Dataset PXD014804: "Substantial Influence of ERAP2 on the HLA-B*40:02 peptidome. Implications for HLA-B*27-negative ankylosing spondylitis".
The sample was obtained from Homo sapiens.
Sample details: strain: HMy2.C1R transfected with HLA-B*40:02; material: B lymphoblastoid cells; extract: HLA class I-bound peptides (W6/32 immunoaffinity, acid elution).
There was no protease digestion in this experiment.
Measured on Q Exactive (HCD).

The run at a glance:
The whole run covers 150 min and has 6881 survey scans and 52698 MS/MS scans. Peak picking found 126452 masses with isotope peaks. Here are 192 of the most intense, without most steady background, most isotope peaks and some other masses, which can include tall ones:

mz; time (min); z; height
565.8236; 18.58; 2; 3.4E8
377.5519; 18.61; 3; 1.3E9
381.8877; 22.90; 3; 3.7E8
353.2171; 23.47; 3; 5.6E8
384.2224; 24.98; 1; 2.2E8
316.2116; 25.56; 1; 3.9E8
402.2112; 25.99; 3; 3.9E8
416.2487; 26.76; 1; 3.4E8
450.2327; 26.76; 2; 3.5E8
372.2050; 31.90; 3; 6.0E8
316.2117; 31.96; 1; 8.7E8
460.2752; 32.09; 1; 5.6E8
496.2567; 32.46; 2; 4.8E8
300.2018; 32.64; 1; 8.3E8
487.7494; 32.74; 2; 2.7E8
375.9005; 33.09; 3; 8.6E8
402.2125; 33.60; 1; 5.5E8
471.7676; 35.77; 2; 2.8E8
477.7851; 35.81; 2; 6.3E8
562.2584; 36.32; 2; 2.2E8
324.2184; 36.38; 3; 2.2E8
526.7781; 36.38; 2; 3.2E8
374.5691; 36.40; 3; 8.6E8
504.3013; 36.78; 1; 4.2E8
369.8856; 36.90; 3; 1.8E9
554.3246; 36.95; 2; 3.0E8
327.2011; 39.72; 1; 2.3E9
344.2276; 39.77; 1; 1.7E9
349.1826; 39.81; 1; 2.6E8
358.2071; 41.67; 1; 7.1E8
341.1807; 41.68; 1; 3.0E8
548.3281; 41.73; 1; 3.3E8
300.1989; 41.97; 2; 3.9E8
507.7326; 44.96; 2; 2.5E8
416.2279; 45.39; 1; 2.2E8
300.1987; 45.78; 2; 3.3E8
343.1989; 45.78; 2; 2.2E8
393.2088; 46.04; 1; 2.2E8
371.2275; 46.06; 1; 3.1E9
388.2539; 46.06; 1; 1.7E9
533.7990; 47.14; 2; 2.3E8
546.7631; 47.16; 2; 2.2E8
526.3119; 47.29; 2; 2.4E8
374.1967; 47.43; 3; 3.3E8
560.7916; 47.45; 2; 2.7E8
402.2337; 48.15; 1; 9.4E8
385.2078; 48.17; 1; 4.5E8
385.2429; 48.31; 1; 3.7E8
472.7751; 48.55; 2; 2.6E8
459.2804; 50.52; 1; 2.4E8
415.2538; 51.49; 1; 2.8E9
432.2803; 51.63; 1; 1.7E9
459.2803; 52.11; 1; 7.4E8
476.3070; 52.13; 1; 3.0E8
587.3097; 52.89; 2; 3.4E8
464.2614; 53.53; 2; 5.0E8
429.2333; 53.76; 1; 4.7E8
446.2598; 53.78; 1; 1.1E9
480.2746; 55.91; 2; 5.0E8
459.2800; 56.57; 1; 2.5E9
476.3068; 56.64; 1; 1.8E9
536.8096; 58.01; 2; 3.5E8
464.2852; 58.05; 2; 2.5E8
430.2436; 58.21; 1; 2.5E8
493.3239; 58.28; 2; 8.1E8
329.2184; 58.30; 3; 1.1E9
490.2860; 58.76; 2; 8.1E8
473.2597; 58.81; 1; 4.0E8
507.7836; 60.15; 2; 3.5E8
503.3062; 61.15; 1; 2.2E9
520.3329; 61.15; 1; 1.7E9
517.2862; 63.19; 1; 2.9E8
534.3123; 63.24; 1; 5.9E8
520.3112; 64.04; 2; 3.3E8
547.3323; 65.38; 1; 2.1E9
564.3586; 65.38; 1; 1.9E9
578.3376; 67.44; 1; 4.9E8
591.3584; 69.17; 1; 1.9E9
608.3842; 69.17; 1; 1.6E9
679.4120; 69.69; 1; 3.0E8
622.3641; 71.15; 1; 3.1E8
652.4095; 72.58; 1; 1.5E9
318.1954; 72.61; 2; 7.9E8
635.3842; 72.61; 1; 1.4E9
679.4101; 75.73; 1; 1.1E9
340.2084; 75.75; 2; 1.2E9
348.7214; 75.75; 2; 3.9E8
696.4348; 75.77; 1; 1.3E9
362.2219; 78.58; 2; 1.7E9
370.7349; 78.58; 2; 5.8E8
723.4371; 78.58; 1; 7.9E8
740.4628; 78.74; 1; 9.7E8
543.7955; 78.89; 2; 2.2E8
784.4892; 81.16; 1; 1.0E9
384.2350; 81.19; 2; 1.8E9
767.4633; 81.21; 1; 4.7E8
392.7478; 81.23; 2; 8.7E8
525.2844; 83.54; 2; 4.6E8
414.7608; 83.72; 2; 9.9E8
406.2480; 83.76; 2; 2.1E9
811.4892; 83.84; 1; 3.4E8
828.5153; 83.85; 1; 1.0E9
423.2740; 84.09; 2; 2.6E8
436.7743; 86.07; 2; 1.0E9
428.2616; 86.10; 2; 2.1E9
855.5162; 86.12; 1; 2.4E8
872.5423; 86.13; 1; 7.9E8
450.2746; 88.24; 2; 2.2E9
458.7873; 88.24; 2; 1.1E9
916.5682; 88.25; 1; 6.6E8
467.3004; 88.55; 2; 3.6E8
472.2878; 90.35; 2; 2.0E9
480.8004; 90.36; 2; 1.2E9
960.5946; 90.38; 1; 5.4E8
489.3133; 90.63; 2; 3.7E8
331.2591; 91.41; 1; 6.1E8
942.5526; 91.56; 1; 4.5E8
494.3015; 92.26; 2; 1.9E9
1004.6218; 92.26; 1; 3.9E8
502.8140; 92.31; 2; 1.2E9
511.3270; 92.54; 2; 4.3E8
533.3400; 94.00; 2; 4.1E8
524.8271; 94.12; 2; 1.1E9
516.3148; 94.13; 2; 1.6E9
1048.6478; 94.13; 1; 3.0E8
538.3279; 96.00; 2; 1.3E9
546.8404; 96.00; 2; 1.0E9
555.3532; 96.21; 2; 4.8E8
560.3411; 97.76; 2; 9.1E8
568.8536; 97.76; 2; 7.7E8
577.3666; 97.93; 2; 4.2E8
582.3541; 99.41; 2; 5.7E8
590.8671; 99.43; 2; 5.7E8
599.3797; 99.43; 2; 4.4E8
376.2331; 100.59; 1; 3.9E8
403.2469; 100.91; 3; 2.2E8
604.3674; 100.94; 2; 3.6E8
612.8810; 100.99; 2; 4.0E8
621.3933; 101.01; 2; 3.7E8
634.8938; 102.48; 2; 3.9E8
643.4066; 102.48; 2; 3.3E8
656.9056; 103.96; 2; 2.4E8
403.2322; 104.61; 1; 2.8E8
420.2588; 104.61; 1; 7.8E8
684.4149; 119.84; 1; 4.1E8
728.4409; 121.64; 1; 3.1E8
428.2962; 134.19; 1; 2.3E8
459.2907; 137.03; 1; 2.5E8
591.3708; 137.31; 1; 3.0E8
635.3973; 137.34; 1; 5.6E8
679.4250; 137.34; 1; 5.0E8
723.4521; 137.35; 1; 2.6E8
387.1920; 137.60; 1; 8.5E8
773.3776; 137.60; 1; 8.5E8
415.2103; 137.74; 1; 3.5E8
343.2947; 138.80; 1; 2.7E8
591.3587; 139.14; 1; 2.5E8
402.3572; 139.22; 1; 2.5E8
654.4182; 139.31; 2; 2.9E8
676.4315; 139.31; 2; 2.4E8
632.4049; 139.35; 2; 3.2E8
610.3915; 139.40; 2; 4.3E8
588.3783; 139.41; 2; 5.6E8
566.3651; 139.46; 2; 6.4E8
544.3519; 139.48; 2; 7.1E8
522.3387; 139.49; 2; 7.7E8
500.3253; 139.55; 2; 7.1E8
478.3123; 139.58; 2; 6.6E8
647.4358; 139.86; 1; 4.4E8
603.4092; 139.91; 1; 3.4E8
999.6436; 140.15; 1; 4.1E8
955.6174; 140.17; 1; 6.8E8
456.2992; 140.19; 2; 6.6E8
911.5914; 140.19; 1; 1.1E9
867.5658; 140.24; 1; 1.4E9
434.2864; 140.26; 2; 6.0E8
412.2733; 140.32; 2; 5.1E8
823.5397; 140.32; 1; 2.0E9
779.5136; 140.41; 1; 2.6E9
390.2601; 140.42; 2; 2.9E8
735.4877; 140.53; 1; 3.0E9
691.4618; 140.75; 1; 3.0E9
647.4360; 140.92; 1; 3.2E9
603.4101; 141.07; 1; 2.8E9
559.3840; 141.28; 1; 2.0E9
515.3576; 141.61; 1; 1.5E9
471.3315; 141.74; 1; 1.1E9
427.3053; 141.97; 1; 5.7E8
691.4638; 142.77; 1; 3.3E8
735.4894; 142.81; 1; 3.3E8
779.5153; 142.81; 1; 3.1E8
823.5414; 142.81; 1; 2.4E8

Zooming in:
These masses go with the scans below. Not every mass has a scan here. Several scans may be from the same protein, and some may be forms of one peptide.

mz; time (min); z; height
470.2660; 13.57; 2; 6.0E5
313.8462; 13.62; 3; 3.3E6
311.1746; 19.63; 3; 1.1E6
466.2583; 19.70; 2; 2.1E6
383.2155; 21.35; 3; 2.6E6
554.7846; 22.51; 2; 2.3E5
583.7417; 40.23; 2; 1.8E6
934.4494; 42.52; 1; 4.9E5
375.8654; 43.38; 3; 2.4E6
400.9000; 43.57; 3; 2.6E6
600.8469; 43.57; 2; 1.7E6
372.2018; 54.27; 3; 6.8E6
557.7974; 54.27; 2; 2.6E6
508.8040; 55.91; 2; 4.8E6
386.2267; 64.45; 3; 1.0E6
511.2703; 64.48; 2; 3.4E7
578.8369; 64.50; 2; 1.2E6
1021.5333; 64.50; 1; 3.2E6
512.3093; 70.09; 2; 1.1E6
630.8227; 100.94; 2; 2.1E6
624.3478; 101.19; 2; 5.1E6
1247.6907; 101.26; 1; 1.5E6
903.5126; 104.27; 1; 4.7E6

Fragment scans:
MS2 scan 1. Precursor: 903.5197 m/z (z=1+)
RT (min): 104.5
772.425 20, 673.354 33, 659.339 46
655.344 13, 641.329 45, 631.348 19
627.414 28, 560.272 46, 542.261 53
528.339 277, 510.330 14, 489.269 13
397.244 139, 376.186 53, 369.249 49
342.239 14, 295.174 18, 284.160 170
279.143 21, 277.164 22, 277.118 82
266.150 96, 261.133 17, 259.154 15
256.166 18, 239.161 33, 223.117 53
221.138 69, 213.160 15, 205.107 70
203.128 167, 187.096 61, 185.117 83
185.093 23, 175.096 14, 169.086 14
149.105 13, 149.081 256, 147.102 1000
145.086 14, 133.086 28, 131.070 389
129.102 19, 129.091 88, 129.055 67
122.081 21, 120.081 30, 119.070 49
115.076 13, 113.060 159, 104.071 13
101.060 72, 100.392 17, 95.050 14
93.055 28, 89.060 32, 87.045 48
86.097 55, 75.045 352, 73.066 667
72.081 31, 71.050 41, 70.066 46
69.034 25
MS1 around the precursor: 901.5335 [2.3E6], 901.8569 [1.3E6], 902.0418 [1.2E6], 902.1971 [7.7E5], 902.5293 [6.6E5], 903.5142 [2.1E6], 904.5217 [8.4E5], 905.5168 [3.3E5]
Peak labels: 528.339 [y5]; 627.414 [y6]; 277.118 [b2]; 376.186 [b3]; 560.272 [b5]; 659.339 [b6]; 772.425 [b7]; 510.330 [y5-H2O]; 542.261 [b5-H2O]; 641.329 [b6-H2O]; 631.348 [a6]; 70.066 [immonium P]; 72.081 [immonium V]; 86.097 [immonium L/I]; 120.081 [immonium F]
Hits: {"FEVPSVLL": "90%"}

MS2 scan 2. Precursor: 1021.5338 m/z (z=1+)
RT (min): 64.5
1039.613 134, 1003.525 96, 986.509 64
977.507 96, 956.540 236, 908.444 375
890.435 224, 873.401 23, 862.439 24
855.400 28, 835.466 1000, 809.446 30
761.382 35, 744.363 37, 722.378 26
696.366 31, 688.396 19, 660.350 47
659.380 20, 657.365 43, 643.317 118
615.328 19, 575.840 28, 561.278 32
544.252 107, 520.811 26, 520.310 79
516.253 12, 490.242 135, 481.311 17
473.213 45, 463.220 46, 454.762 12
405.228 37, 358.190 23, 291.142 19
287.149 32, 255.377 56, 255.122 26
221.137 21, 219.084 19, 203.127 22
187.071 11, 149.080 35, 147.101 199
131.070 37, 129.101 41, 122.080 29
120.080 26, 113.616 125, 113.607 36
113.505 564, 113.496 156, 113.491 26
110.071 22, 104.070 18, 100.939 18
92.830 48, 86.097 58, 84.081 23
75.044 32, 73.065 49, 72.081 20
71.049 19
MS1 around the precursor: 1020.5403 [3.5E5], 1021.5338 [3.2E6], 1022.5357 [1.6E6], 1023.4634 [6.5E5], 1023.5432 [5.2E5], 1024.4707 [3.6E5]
Peak labels: 688.396 [y6]; 835.466 [y7]; 187.071 [b2]; 490.242 [b4]; 561.278 [b5]; 660.350 [b6]; 890.435 [b8]; 473.213 [b4-NH3]; 544.252 [b5-NH3]; 643.317 [b6-NH3]; 744.363 [b7-NH3]; 873.401 [b8-NH3]; 862.439 [a8]; 1003.525 [prec-H2O]; 72.081 [immonium V]; 86.097 [immonium L/I]; 120.080 [immonium F]
Hits: {"GEFRAVTEL": "99%"}

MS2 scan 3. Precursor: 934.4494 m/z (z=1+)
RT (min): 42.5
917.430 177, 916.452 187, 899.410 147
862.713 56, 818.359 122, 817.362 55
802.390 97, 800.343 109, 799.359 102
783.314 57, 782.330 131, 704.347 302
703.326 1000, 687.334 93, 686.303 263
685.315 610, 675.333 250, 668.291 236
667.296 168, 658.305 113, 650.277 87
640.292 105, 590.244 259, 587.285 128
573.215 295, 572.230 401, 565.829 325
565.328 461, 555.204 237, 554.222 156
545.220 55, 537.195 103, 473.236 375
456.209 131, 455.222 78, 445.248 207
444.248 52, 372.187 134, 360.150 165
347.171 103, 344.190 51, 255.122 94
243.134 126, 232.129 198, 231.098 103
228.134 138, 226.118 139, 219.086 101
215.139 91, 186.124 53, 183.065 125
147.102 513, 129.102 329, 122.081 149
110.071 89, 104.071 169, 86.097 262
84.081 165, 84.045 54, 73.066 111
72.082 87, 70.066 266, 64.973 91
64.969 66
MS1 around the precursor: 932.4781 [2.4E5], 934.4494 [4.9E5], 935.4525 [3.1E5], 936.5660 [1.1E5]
Peak labels: 232.129 [y2]; 704.347 [y7]; 231.098 [b2]; 590.244 [b6]; 703.326 [b7]; 817.362 [b8]; 687.334 [y7-NH3]; 572.230 [b6-H2O]; 573.215 [b6-NH3]; 685.315 [b7-H2O]; 686.303 [b7-NH3]; 799.359 [b8-H2O]; 800.343 [b8-NH3]; 675.333 [a7]; 916.452 [prec-H2O]; 917.430 [prec-NH3]; 360.150 [TGSN internal]; 372.187 [GSNI internal]; 72.082 [immonium V]; 84.045 [immonium E-H2O]; 86.097 [immonium L/I]
Hits: {"TETGSNINV": "99%"}

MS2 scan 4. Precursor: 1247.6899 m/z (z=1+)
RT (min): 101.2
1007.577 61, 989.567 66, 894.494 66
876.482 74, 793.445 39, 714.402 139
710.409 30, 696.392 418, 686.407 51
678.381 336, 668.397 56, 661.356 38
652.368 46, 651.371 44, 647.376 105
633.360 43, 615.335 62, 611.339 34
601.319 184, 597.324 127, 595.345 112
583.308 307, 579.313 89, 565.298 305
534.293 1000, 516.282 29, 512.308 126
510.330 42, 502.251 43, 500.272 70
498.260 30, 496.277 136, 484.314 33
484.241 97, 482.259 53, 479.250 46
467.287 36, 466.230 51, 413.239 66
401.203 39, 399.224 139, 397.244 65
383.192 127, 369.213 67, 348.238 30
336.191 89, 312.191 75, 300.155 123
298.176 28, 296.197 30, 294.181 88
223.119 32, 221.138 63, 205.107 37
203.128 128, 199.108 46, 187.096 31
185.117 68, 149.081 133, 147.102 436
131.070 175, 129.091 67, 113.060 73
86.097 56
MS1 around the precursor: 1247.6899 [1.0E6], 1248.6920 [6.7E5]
Peak labels: 336.191 [y3]; 534.293 [y5]; 647.376 [y6]; 300.155 [b3]; 399.224 [b4]; 500.272 [b5]; 601.319 [b6]; 714.402 [b7]; 583.308 [b6-H2O]; 696.392 [b7-H2O]; 793.445 [b8-H2O]; 894.494 [b9-H2O]; 1007.577 [b10-H2O]; 686.407 [a7]; 199.108 [PT internal]; 294.181 [TIP-H2O internal]; 312.191 [TIP internal]; 369.213 [PTIG internal]; 413.239 [TTIP internal]; 86.097 [immonium L/I]
Hits: {"GEIVTTIPTIGF": "99%"}

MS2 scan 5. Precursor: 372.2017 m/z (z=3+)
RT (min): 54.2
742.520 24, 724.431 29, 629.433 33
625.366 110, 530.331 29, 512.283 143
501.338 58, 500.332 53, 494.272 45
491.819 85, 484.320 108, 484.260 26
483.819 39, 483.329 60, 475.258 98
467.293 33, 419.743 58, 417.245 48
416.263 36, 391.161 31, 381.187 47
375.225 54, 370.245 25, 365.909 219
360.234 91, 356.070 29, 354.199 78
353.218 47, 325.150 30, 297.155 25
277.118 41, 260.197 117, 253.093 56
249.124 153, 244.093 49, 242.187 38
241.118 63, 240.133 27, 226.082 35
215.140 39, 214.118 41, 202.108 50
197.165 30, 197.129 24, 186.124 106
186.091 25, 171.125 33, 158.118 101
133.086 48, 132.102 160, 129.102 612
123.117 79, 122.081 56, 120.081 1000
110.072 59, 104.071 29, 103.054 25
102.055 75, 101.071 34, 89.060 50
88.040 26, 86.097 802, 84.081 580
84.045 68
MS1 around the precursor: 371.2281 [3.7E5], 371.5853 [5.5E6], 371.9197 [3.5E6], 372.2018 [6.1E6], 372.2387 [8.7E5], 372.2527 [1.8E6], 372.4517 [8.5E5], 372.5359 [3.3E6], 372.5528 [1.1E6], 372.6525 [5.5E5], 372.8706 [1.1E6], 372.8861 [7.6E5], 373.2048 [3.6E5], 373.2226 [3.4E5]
Peak labels: 132.102 [y1]; 260.197 [y2]; 375.225 [y3]; 512.283 [y4]; 625.366 [y5]; 724.431 [y6]; 419.743 [y7++]; 484.260 [y8++]; 277.118 [b2]; 391.161 [b3]; 242.187 [y2-H2O]; 494.272 [y4-H2O]; 475.258 [y8-H2O++]; 249.124 [a2]; 186.124 [NV-CO internal]; 214.118 [NV internal]; 226.082 [EN-H2O internal]; 244.093 [EN internal]; 253.093 [HD internal]; 381.187 [HDK internal]; 84.045 [immonium E-H2O]; 84.081 [immonium K-NH3]; 86.097 [immonium L/I]; 88.040 [immonium D]; 102.055 [immonium E]; 110.072 [immonium H]; 120.081 [immonium F]
Hits: {"FENVIHDKL": "99%"}

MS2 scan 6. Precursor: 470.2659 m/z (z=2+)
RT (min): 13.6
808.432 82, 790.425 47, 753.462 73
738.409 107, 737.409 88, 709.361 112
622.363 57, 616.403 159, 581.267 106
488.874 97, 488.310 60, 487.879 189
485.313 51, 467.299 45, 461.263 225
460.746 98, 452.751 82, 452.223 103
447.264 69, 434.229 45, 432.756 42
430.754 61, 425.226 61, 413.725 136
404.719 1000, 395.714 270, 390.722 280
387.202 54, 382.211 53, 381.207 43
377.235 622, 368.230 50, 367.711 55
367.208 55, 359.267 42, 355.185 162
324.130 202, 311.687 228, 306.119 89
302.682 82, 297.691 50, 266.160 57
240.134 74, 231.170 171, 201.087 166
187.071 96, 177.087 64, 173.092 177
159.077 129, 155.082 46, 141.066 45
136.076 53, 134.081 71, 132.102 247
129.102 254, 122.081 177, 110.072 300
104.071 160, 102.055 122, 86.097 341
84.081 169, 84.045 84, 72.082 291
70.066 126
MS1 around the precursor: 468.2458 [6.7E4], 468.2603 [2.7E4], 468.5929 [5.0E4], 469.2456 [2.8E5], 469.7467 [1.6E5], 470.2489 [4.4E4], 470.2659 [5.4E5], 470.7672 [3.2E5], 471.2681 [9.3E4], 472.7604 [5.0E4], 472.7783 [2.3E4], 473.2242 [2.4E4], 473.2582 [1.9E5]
Peak labels: 132.102 [y1]; 231.170 [y2]; 359.267 [y3]; 488.310 [y4]; 616.403 [y5]; 753.462 [y6]; 377.235 [y6++]; 187.071 [b2]; 324.130 [b3]; 452.223 [b4]; 581.267 [b5]; 709.361 [b6]; 355.185 [b6++]; 808.432 [b7]; 404.719 [b7++]; 368.230 [y6-H2O++]; 306.119 [b3-H2O]; 790.425 [b7-H2O]; 395.714 [b7-H2O++]; 159.077 [a2]; 461.263 [prec-H2O++]; 266.160 [HK internal]; 72.082 [immonium V]; 84.045 [immonium E-H2O]; 84.081 [immonium K-NH3]; 86.097 [immonium L/I]; 102.055 [immonium E]; 110.072 [immonium H]
Hits: {"GEHKEKVL": "99%"}

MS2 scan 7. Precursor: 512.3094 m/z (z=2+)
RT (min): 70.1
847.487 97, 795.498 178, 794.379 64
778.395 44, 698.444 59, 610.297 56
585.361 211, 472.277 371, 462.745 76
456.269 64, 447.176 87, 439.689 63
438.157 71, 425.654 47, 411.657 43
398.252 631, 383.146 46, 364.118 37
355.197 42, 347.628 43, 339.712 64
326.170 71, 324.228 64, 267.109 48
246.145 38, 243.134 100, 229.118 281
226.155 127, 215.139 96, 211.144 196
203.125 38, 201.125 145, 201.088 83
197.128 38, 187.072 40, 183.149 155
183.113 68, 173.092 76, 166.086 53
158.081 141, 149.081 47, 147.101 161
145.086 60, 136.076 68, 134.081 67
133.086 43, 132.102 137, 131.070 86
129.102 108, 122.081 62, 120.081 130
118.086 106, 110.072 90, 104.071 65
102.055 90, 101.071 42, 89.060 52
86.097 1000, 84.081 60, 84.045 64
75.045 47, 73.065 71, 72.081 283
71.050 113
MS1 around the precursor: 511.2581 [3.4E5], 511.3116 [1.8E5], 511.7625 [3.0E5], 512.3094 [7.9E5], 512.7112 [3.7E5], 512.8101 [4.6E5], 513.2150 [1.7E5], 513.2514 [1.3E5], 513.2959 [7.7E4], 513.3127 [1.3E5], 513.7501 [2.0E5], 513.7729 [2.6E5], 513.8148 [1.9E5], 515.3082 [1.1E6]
Peak labels: 118.086 [y1]; 472.277 [y4]; 585.361 [y5]; 698.444 [y6]; 795.498 [y7]; 398.252 [y7++]; 229.118 [b2]; 326.170 [b3]; 201.125 [a2]; 183.149 [PL-CO internal]; 211.144 [PL internal]; 226.155 [PK internal]; 324.228 [PLL internal]; 355.197 [PKE internal]; 72.081 [immonium V]; 84.045 [immonium E-H2O]; 84.081 [immonium K-NH3]; 86.097 [immonium L/I]; 102.055 [immonium E]
Hits: {"IDPLLPKEV": "85%", "EVPIEIKPV": "5%"}

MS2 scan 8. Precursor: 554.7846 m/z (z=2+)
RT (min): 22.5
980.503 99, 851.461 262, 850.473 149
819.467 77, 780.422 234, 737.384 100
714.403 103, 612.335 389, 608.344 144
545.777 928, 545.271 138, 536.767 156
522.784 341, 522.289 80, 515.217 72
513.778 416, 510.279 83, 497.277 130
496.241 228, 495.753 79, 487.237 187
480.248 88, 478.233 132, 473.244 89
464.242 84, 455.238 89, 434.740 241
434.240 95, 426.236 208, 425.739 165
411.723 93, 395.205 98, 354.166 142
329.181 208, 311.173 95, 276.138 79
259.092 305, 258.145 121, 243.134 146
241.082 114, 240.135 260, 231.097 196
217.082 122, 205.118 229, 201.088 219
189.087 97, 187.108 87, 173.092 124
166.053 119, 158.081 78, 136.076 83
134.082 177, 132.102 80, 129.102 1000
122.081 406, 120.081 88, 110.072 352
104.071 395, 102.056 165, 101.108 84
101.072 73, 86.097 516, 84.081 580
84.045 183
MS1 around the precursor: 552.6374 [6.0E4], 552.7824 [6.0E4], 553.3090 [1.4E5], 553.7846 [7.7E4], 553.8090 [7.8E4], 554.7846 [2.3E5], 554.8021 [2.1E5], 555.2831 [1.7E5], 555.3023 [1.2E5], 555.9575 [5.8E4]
Peak labels: 205.118 [y2]; 480.248 [y4]; 608.344 [y5]; 737.384 [y6]; 850.473 [y7]; 425.739 [y7++]; 259.092 [b2]; 496.241 [b8++]; 187.108 [y2-H2O]; 241.082 [b2-H2O]; 354.166 [b3-H2O]; 487.237 [b8-H2O++]; 102.056 [a1]; 231.097 [a2]; 522.784 [prec-CH4SO++]; 545.777 [prec-H2O++]; 84.045 [immonium E-H2O]; 84.081 [immonium K-NH3]; 86.097 [immonium L/I]; 101.108 [immonium K]
Hits: {"EELEKM[Oxidation]KSV": "99%"}
Another precursor seems to contribute: KEAPAPPKAEA (2+), giving 258.145 [b2]; 329.181 [b3]; 426.236 [b4]; 612.335 [y6]; 780.422 [y8]; 819.467 [b8]; 851.461 [y9]; 980.503 [y10]

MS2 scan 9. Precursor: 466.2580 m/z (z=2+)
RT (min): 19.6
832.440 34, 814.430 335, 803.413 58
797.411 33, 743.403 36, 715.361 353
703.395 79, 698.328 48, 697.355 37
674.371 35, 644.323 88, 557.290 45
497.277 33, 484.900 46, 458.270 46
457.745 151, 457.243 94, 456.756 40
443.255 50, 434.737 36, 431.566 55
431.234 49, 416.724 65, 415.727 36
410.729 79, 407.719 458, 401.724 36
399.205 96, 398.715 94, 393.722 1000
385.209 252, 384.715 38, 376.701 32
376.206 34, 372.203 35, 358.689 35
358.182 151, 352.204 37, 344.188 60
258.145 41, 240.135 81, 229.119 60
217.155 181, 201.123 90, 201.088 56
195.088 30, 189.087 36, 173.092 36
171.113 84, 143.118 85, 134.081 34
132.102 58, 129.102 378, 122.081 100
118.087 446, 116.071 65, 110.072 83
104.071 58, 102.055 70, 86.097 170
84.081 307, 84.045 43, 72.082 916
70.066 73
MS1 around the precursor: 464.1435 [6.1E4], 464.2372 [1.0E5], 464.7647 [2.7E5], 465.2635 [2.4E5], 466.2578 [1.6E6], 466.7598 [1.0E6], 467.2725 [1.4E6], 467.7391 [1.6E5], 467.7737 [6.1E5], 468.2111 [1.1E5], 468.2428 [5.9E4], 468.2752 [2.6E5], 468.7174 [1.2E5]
Peak labels: 118.087 [y1]; 217.155 [y2]; 674.371 [y6]; 803.413 [y7]; 258.145 [b2]; 644.323 [b5]; 715.361 [b6]; 358.182 [b6++]; 814.430 [b7]; 407.719 [b7++]; 240.135 [b2-H2O]; 497.277 [b4-H2O]; 697.355 [b6-H2O]; 698.328 [b6-NH3]; 797.411 [b7-NH3]; 398.715 [b7-H2O++]; 399.205 [b7-NH3++]; 457.745 [prec-NH3++]; 143.118 [AV-CO internal]; 171.113 [AV internal]; 173.092 [EA-CO internal]; 201.088 [EA internal]; 72.082 [immonium V]; 84.045 [immonium E-H2O]; 84.081 [immonium K-NH3]; 102.055 [immonium E]
Hits: {"KEKEEAVV": "98%"}

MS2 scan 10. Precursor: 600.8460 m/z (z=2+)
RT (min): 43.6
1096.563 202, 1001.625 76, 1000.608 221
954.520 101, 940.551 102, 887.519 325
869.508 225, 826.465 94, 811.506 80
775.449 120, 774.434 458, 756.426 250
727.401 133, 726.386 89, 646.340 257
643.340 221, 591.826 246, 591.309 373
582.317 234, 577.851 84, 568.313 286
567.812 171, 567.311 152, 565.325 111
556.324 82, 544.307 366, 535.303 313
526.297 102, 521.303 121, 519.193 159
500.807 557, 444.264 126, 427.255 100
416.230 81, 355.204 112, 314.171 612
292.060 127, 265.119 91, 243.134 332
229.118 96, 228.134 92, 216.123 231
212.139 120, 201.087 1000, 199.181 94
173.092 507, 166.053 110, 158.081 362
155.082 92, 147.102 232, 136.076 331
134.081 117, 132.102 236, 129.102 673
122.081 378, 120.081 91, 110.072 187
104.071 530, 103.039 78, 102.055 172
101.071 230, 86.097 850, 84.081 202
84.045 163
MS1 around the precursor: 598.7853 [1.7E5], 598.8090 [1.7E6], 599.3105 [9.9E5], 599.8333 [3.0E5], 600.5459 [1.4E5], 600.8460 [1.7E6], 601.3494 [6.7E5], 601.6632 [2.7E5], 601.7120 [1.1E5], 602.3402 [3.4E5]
Peak labels: 132.102 [y1]; 646.340 [y5]; 774.434 [y6]; 887.519 [y7]; 444.264 [y7++]; 1000.608 [y8]; 500.807 [y8++]; 565.325 [y9++]; 201.087 [b2]; 314.171 [b3]; 427.255 [b4]; 811.506 [b7]; 940.551 [b8]; 535.303 [b9++]; 243.134 [y2-H2O]; 756.426 [y6-H2O]; 869.508 [y7-H2O]; 556.324 [y9-H2O++]; 526.297 [b9-H2O++]; 173.092 [a2]; 84.045 [immonium E-H2O]; 84.081 [immonium K-NH3]; 86.097 [immonium L/I]; 101.071 [immonium Q]; 102.055 [immonium E]
Hits: {"AELLKKQEEL": "99%"}

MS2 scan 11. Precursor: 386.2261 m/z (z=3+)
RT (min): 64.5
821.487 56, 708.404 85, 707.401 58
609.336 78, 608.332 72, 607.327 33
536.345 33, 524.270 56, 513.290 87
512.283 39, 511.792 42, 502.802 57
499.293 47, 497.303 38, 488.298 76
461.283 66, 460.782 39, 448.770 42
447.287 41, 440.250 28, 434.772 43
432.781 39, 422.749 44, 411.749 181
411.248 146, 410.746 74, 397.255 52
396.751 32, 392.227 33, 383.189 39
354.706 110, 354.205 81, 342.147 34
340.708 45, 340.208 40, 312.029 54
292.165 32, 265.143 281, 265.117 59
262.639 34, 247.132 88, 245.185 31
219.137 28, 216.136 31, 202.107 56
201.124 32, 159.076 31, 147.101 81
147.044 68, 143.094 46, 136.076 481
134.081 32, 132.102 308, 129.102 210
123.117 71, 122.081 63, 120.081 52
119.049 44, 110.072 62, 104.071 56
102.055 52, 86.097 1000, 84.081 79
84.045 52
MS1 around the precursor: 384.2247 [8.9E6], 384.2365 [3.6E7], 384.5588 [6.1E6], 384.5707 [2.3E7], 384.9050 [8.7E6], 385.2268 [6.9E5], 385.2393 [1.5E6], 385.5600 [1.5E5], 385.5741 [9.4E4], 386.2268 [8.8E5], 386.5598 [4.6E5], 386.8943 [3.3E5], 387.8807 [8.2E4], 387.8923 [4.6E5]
Peak labels: 132.102 [y1]; 245.185 [y2]; 536.345 [y4]; 432.781 [y7++]; 497.303 [y8++]; 513.290 [b8++]; 488.298 [y8-H2O++]; 265.117 [a2]; 84.045 [immonium E-H2O]; 84.081 [immonium K-NH3]; 86.097 [immonium L/I]; 102.055 [immonium E]; 136.076 [immonium Y]
Hits: {"YESKLYKIL": "99%"}

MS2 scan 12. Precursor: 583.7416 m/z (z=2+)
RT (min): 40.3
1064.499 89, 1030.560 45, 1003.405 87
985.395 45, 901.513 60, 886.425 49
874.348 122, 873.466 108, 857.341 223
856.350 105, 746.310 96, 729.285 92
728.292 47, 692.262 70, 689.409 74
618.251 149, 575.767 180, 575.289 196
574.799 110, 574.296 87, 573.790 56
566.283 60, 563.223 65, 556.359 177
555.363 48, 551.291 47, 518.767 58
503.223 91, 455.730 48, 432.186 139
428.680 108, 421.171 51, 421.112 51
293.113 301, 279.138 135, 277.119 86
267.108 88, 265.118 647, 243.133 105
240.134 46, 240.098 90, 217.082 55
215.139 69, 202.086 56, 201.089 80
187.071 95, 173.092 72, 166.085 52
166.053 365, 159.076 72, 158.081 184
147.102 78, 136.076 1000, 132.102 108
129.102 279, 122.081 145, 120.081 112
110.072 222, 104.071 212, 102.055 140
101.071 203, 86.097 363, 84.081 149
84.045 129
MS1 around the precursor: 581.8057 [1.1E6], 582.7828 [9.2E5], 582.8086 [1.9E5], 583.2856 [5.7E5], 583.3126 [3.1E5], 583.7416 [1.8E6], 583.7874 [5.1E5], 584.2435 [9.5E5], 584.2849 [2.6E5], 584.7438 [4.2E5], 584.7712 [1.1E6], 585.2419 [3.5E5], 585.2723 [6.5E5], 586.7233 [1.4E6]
Peak labels: 166.085 [y1]; 432.186 [y3]; 503.223 [y4]; 618.251 [y5]; 746.310 [y6]; 1003.405 [y8]; 293.113 [b2]; 421.171 [b3]; 277.119 [y2-H2O]; 728.292 [y6-H2O]; 729.285 [y6-NH3]; 856.350 [y7-H2O]; 857.341 [y7-NH3]; 428.680 [y7-H2O++]; 985.395 [y8-H2O]; 265.118 [a2]; 159.076 [DA-CO internal]; 187.071 [DA internal]; 267.108 [HE internal]; 84.045 [immonium E-H2O]; 101.071 [immonium Q]; 102.055 [immonium E]; 110.072 [immonium H]; 120.081 [immonium F]; 136.076 [immonium Y]
Hits: {"YEQQDAHEF": "99%"}

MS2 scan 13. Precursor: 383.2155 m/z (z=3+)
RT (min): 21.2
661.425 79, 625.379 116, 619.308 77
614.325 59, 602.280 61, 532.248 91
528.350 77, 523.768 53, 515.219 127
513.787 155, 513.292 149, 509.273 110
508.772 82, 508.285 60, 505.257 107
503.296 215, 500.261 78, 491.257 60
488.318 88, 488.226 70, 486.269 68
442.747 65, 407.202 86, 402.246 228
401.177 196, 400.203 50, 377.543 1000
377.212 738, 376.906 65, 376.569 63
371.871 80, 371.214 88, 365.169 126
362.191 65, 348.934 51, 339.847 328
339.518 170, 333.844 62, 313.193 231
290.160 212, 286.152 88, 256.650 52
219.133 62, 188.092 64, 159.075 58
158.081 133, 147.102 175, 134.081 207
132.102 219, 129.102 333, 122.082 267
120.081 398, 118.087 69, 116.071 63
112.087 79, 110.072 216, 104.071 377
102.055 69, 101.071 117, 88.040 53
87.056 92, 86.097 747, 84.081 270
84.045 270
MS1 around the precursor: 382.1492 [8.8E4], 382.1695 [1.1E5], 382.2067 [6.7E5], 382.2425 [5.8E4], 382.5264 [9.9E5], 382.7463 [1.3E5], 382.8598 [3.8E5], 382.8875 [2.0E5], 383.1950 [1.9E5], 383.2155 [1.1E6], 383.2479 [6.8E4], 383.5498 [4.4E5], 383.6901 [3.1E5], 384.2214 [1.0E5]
Peak labels: 132.102 [y1]; 219.133 [y2]; 488.318 [y4]; 625.379 [y5]; 313.193 [y5++]; 508.772 [b8++]; 400.203 [b6-NH3++]; 500.261 [b8-NH3++]; 101.071 [a1]; 377.212 [prec-H2O+++]; 377.543 [prec-NH3+++]; 84.045 [immonium E-H2O]; 84.081 [immonium K-NH3]; 86.097 [immonium L/I]; 102.055 [immonium E]; 110.072 [immonium H]; 112.087 [immonium R-NH3]
Hits: {"QEKHHRISL": "90%"}
Another precursor seems to contribute: REDNQTNRL (3+), giving 286.152 [b2]; 401.177 [b3]; 402.246 [y3]; 503.296 [y4]; 515.219 [b4]

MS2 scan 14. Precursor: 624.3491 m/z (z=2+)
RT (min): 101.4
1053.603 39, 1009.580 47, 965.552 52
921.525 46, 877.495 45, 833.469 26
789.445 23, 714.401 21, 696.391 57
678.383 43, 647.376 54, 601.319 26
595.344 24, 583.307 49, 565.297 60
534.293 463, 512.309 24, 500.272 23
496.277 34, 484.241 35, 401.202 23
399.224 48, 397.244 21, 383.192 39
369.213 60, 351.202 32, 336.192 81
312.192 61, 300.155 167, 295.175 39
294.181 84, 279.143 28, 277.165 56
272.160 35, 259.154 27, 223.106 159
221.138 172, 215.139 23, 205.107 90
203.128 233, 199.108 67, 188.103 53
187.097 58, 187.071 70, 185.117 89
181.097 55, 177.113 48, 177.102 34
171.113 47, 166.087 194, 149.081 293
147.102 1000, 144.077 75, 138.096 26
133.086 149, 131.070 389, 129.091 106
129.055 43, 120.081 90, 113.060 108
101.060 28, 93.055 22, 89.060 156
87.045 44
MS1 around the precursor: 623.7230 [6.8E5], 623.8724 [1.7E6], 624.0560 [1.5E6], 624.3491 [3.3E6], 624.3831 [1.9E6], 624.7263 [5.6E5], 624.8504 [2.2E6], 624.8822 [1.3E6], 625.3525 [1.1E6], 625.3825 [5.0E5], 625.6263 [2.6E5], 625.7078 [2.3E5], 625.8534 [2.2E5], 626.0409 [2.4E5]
Same neutral mass as scan 4, in a different charge state and at about the same time. The peaks in common include that scan's b3, b4, b5, b6, b7, y3, y5 and y6.
Peak labels: 166.087 [y1]; 223.106 [y2]; 336.192 [y3]; 534.293 [y5]; 647.376 [y6]; 187.071 [b2]; 300.155 [b3]; 399.224 [b4]; 500.272 [b5]; 601.319 [b6]; 714.401 [b7]; 583.307 [b6-H2O]; 696.391 [b7-H2O]; 272.160 [a3]; 294.181 [TIP-H2O internal]; 312.192 [TIP internal]; 369.213 [PTIG internal]; 120.081 [immonium F]
Hits: {"GEIVTTIPTIGF": "99%"}

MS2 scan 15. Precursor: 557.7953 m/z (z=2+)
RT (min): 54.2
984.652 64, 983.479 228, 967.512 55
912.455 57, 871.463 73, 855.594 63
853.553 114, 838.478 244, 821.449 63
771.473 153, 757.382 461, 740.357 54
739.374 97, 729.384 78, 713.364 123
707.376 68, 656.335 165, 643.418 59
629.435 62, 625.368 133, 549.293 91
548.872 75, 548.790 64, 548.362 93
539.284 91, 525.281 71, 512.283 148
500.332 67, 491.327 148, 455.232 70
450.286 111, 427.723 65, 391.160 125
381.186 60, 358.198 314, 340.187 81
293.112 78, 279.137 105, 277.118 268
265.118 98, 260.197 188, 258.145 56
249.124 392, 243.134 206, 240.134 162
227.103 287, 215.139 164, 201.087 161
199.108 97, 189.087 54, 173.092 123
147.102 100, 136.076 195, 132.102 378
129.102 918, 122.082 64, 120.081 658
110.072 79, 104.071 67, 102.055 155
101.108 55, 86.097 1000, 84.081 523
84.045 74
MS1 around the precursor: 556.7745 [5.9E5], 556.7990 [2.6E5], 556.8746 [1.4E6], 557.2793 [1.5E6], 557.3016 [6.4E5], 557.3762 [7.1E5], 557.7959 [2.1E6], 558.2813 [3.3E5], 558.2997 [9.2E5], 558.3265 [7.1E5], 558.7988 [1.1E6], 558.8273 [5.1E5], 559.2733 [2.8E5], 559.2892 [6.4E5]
The same neutral mass as scan 5, in a different charge state and at about the same time. Shared peaks include that scan's b2, b3, y1, y2, y4 and y5.
Peak labels: 132.102 [y1]; 260.197 [y2]; 512.283 [y4]; 625.368 [y5]; 838.478 [y7]; 967.512 [y8]; 277.118 [b2]; 391.160 [b3]; 358.198 [y3-NH3]; 821.449 [y7-NH3]; 249.124 [a2]; 548.790 [prec-H2O++]; 381.186 [HDK internal]; 84.045 [immonium E-H2O]; 84.081 [immonium K-NH3]; 86.097 [immonium L/I]; 101.108 [immonium K]; 102.055 [immonium E]; 110.072 [immonium H]; 120.081 [immonium F]
Hits: {"FENVIHDKL": "90%"}

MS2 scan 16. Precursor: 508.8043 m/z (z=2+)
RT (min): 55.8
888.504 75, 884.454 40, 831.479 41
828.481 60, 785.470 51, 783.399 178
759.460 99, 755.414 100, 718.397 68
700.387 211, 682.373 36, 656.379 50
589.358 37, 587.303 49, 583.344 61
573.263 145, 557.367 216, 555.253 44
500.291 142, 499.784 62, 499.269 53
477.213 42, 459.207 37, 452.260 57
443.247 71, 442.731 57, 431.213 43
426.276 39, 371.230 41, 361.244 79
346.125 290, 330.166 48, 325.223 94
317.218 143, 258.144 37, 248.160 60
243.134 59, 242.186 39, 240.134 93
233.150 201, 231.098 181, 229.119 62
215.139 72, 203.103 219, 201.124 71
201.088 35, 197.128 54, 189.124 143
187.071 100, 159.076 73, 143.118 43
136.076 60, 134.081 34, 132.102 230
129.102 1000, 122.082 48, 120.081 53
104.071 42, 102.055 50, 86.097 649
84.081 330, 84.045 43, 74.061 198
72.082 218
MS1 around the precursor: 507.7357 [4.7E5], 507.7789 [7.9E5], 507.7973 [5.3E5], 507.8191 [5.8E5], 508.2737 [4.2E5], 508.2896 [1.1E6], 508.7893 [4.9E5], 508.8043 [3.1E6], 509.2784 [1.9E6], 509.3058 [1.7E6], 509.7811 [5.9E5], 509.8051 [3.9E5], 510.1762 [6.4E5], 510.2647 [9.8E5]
Peak labels: 132.102 [y1]; 189.124 [y2]; 317.218 [y3]; 759.460 [y7]; 888.504 [y8]; 258.144 [b2]; 587.303 [b5]; 700.387 [b6]; 828.481 [b7]; 371.230 [y7-H2O++]; 240.134 [b2-H2O]; 682.373 [b6-H2O]; 500.291 [prec-NH3++]; 330.166 [SEL internal]; 346.125 [ESE internal]; 443.247 [SELL internal]; 459.207 [ESEL internal]; 84.045 [immonium E-H2O]; 84.081 [immonium K-NH3]; 86.097 [immonium L/I]; 102.055 [immonium E]
Hits: {"KESELLKGL": "99%"}

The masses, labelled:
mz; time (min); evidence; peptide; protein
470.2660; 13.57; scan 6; GEHKEKVL; ATXN2L
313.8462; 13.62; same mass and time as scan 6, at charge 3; GEHKEKVL; ATXN2L
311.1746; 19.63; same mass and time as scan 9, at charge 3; KEKEEAVV; RBM42
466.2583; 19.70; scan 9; KEKEEAVV; RBM42
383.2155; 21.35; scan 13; QEKHHRISL; RNF40
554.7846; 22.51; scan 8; EELEKM[Oxidation]KSV; IMMT
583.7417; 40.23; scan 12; YEQQDAHEF; USP22
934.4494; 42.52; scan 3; TETGSNINV; PDS5A
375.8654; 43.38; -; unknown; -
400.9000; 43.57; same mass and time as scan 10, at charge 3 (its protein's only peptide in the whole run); AELLKKQEEL; SCAMP3 (rests on one peptide)
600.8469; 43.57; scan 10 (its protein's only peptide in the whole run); AELLKKQEEL; SCAMP3 (rests on one peptide)
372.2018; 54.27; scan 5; FENVIHDKL; SP100
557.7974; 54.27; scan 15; FENVIHDKL; SP100
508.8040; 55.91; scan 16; KESELLKGL; RNF40
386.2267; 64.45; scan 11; YESKLYKIL; CSNK1A1
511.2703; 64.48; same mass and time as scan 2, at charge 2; GEFRAVTEL; HLA-DPB1 (or a close relative)
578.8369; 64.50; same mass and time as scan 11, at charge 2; YESKLYKIL; CSNK1A1
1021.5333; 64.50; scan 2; GEFRAVTEL; HLA-DPB1 (or a close relative)
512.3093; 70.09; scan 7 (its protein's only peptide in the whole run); IDPLLPKEV; MRPL1 (rests on one peptide)
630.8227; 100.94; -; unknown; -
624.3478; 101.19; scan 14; GEIVTTIPTIGF; ARF1 (or a close relative)
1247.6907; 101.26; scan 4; GEIVTTIPTIGF; ARF1 (or a close relative)
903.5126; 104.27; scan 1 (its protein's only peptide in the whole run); FEVPSVLL; ACTR10 (rests on one peptide)

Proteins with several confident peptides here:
- Scans 13 and 16: 2 peptides of E3 ubiquitin-protein ligase BRE1B (RNF40, O75150). These scans cover residues 248-256 and 647-655 of its 1001 residues.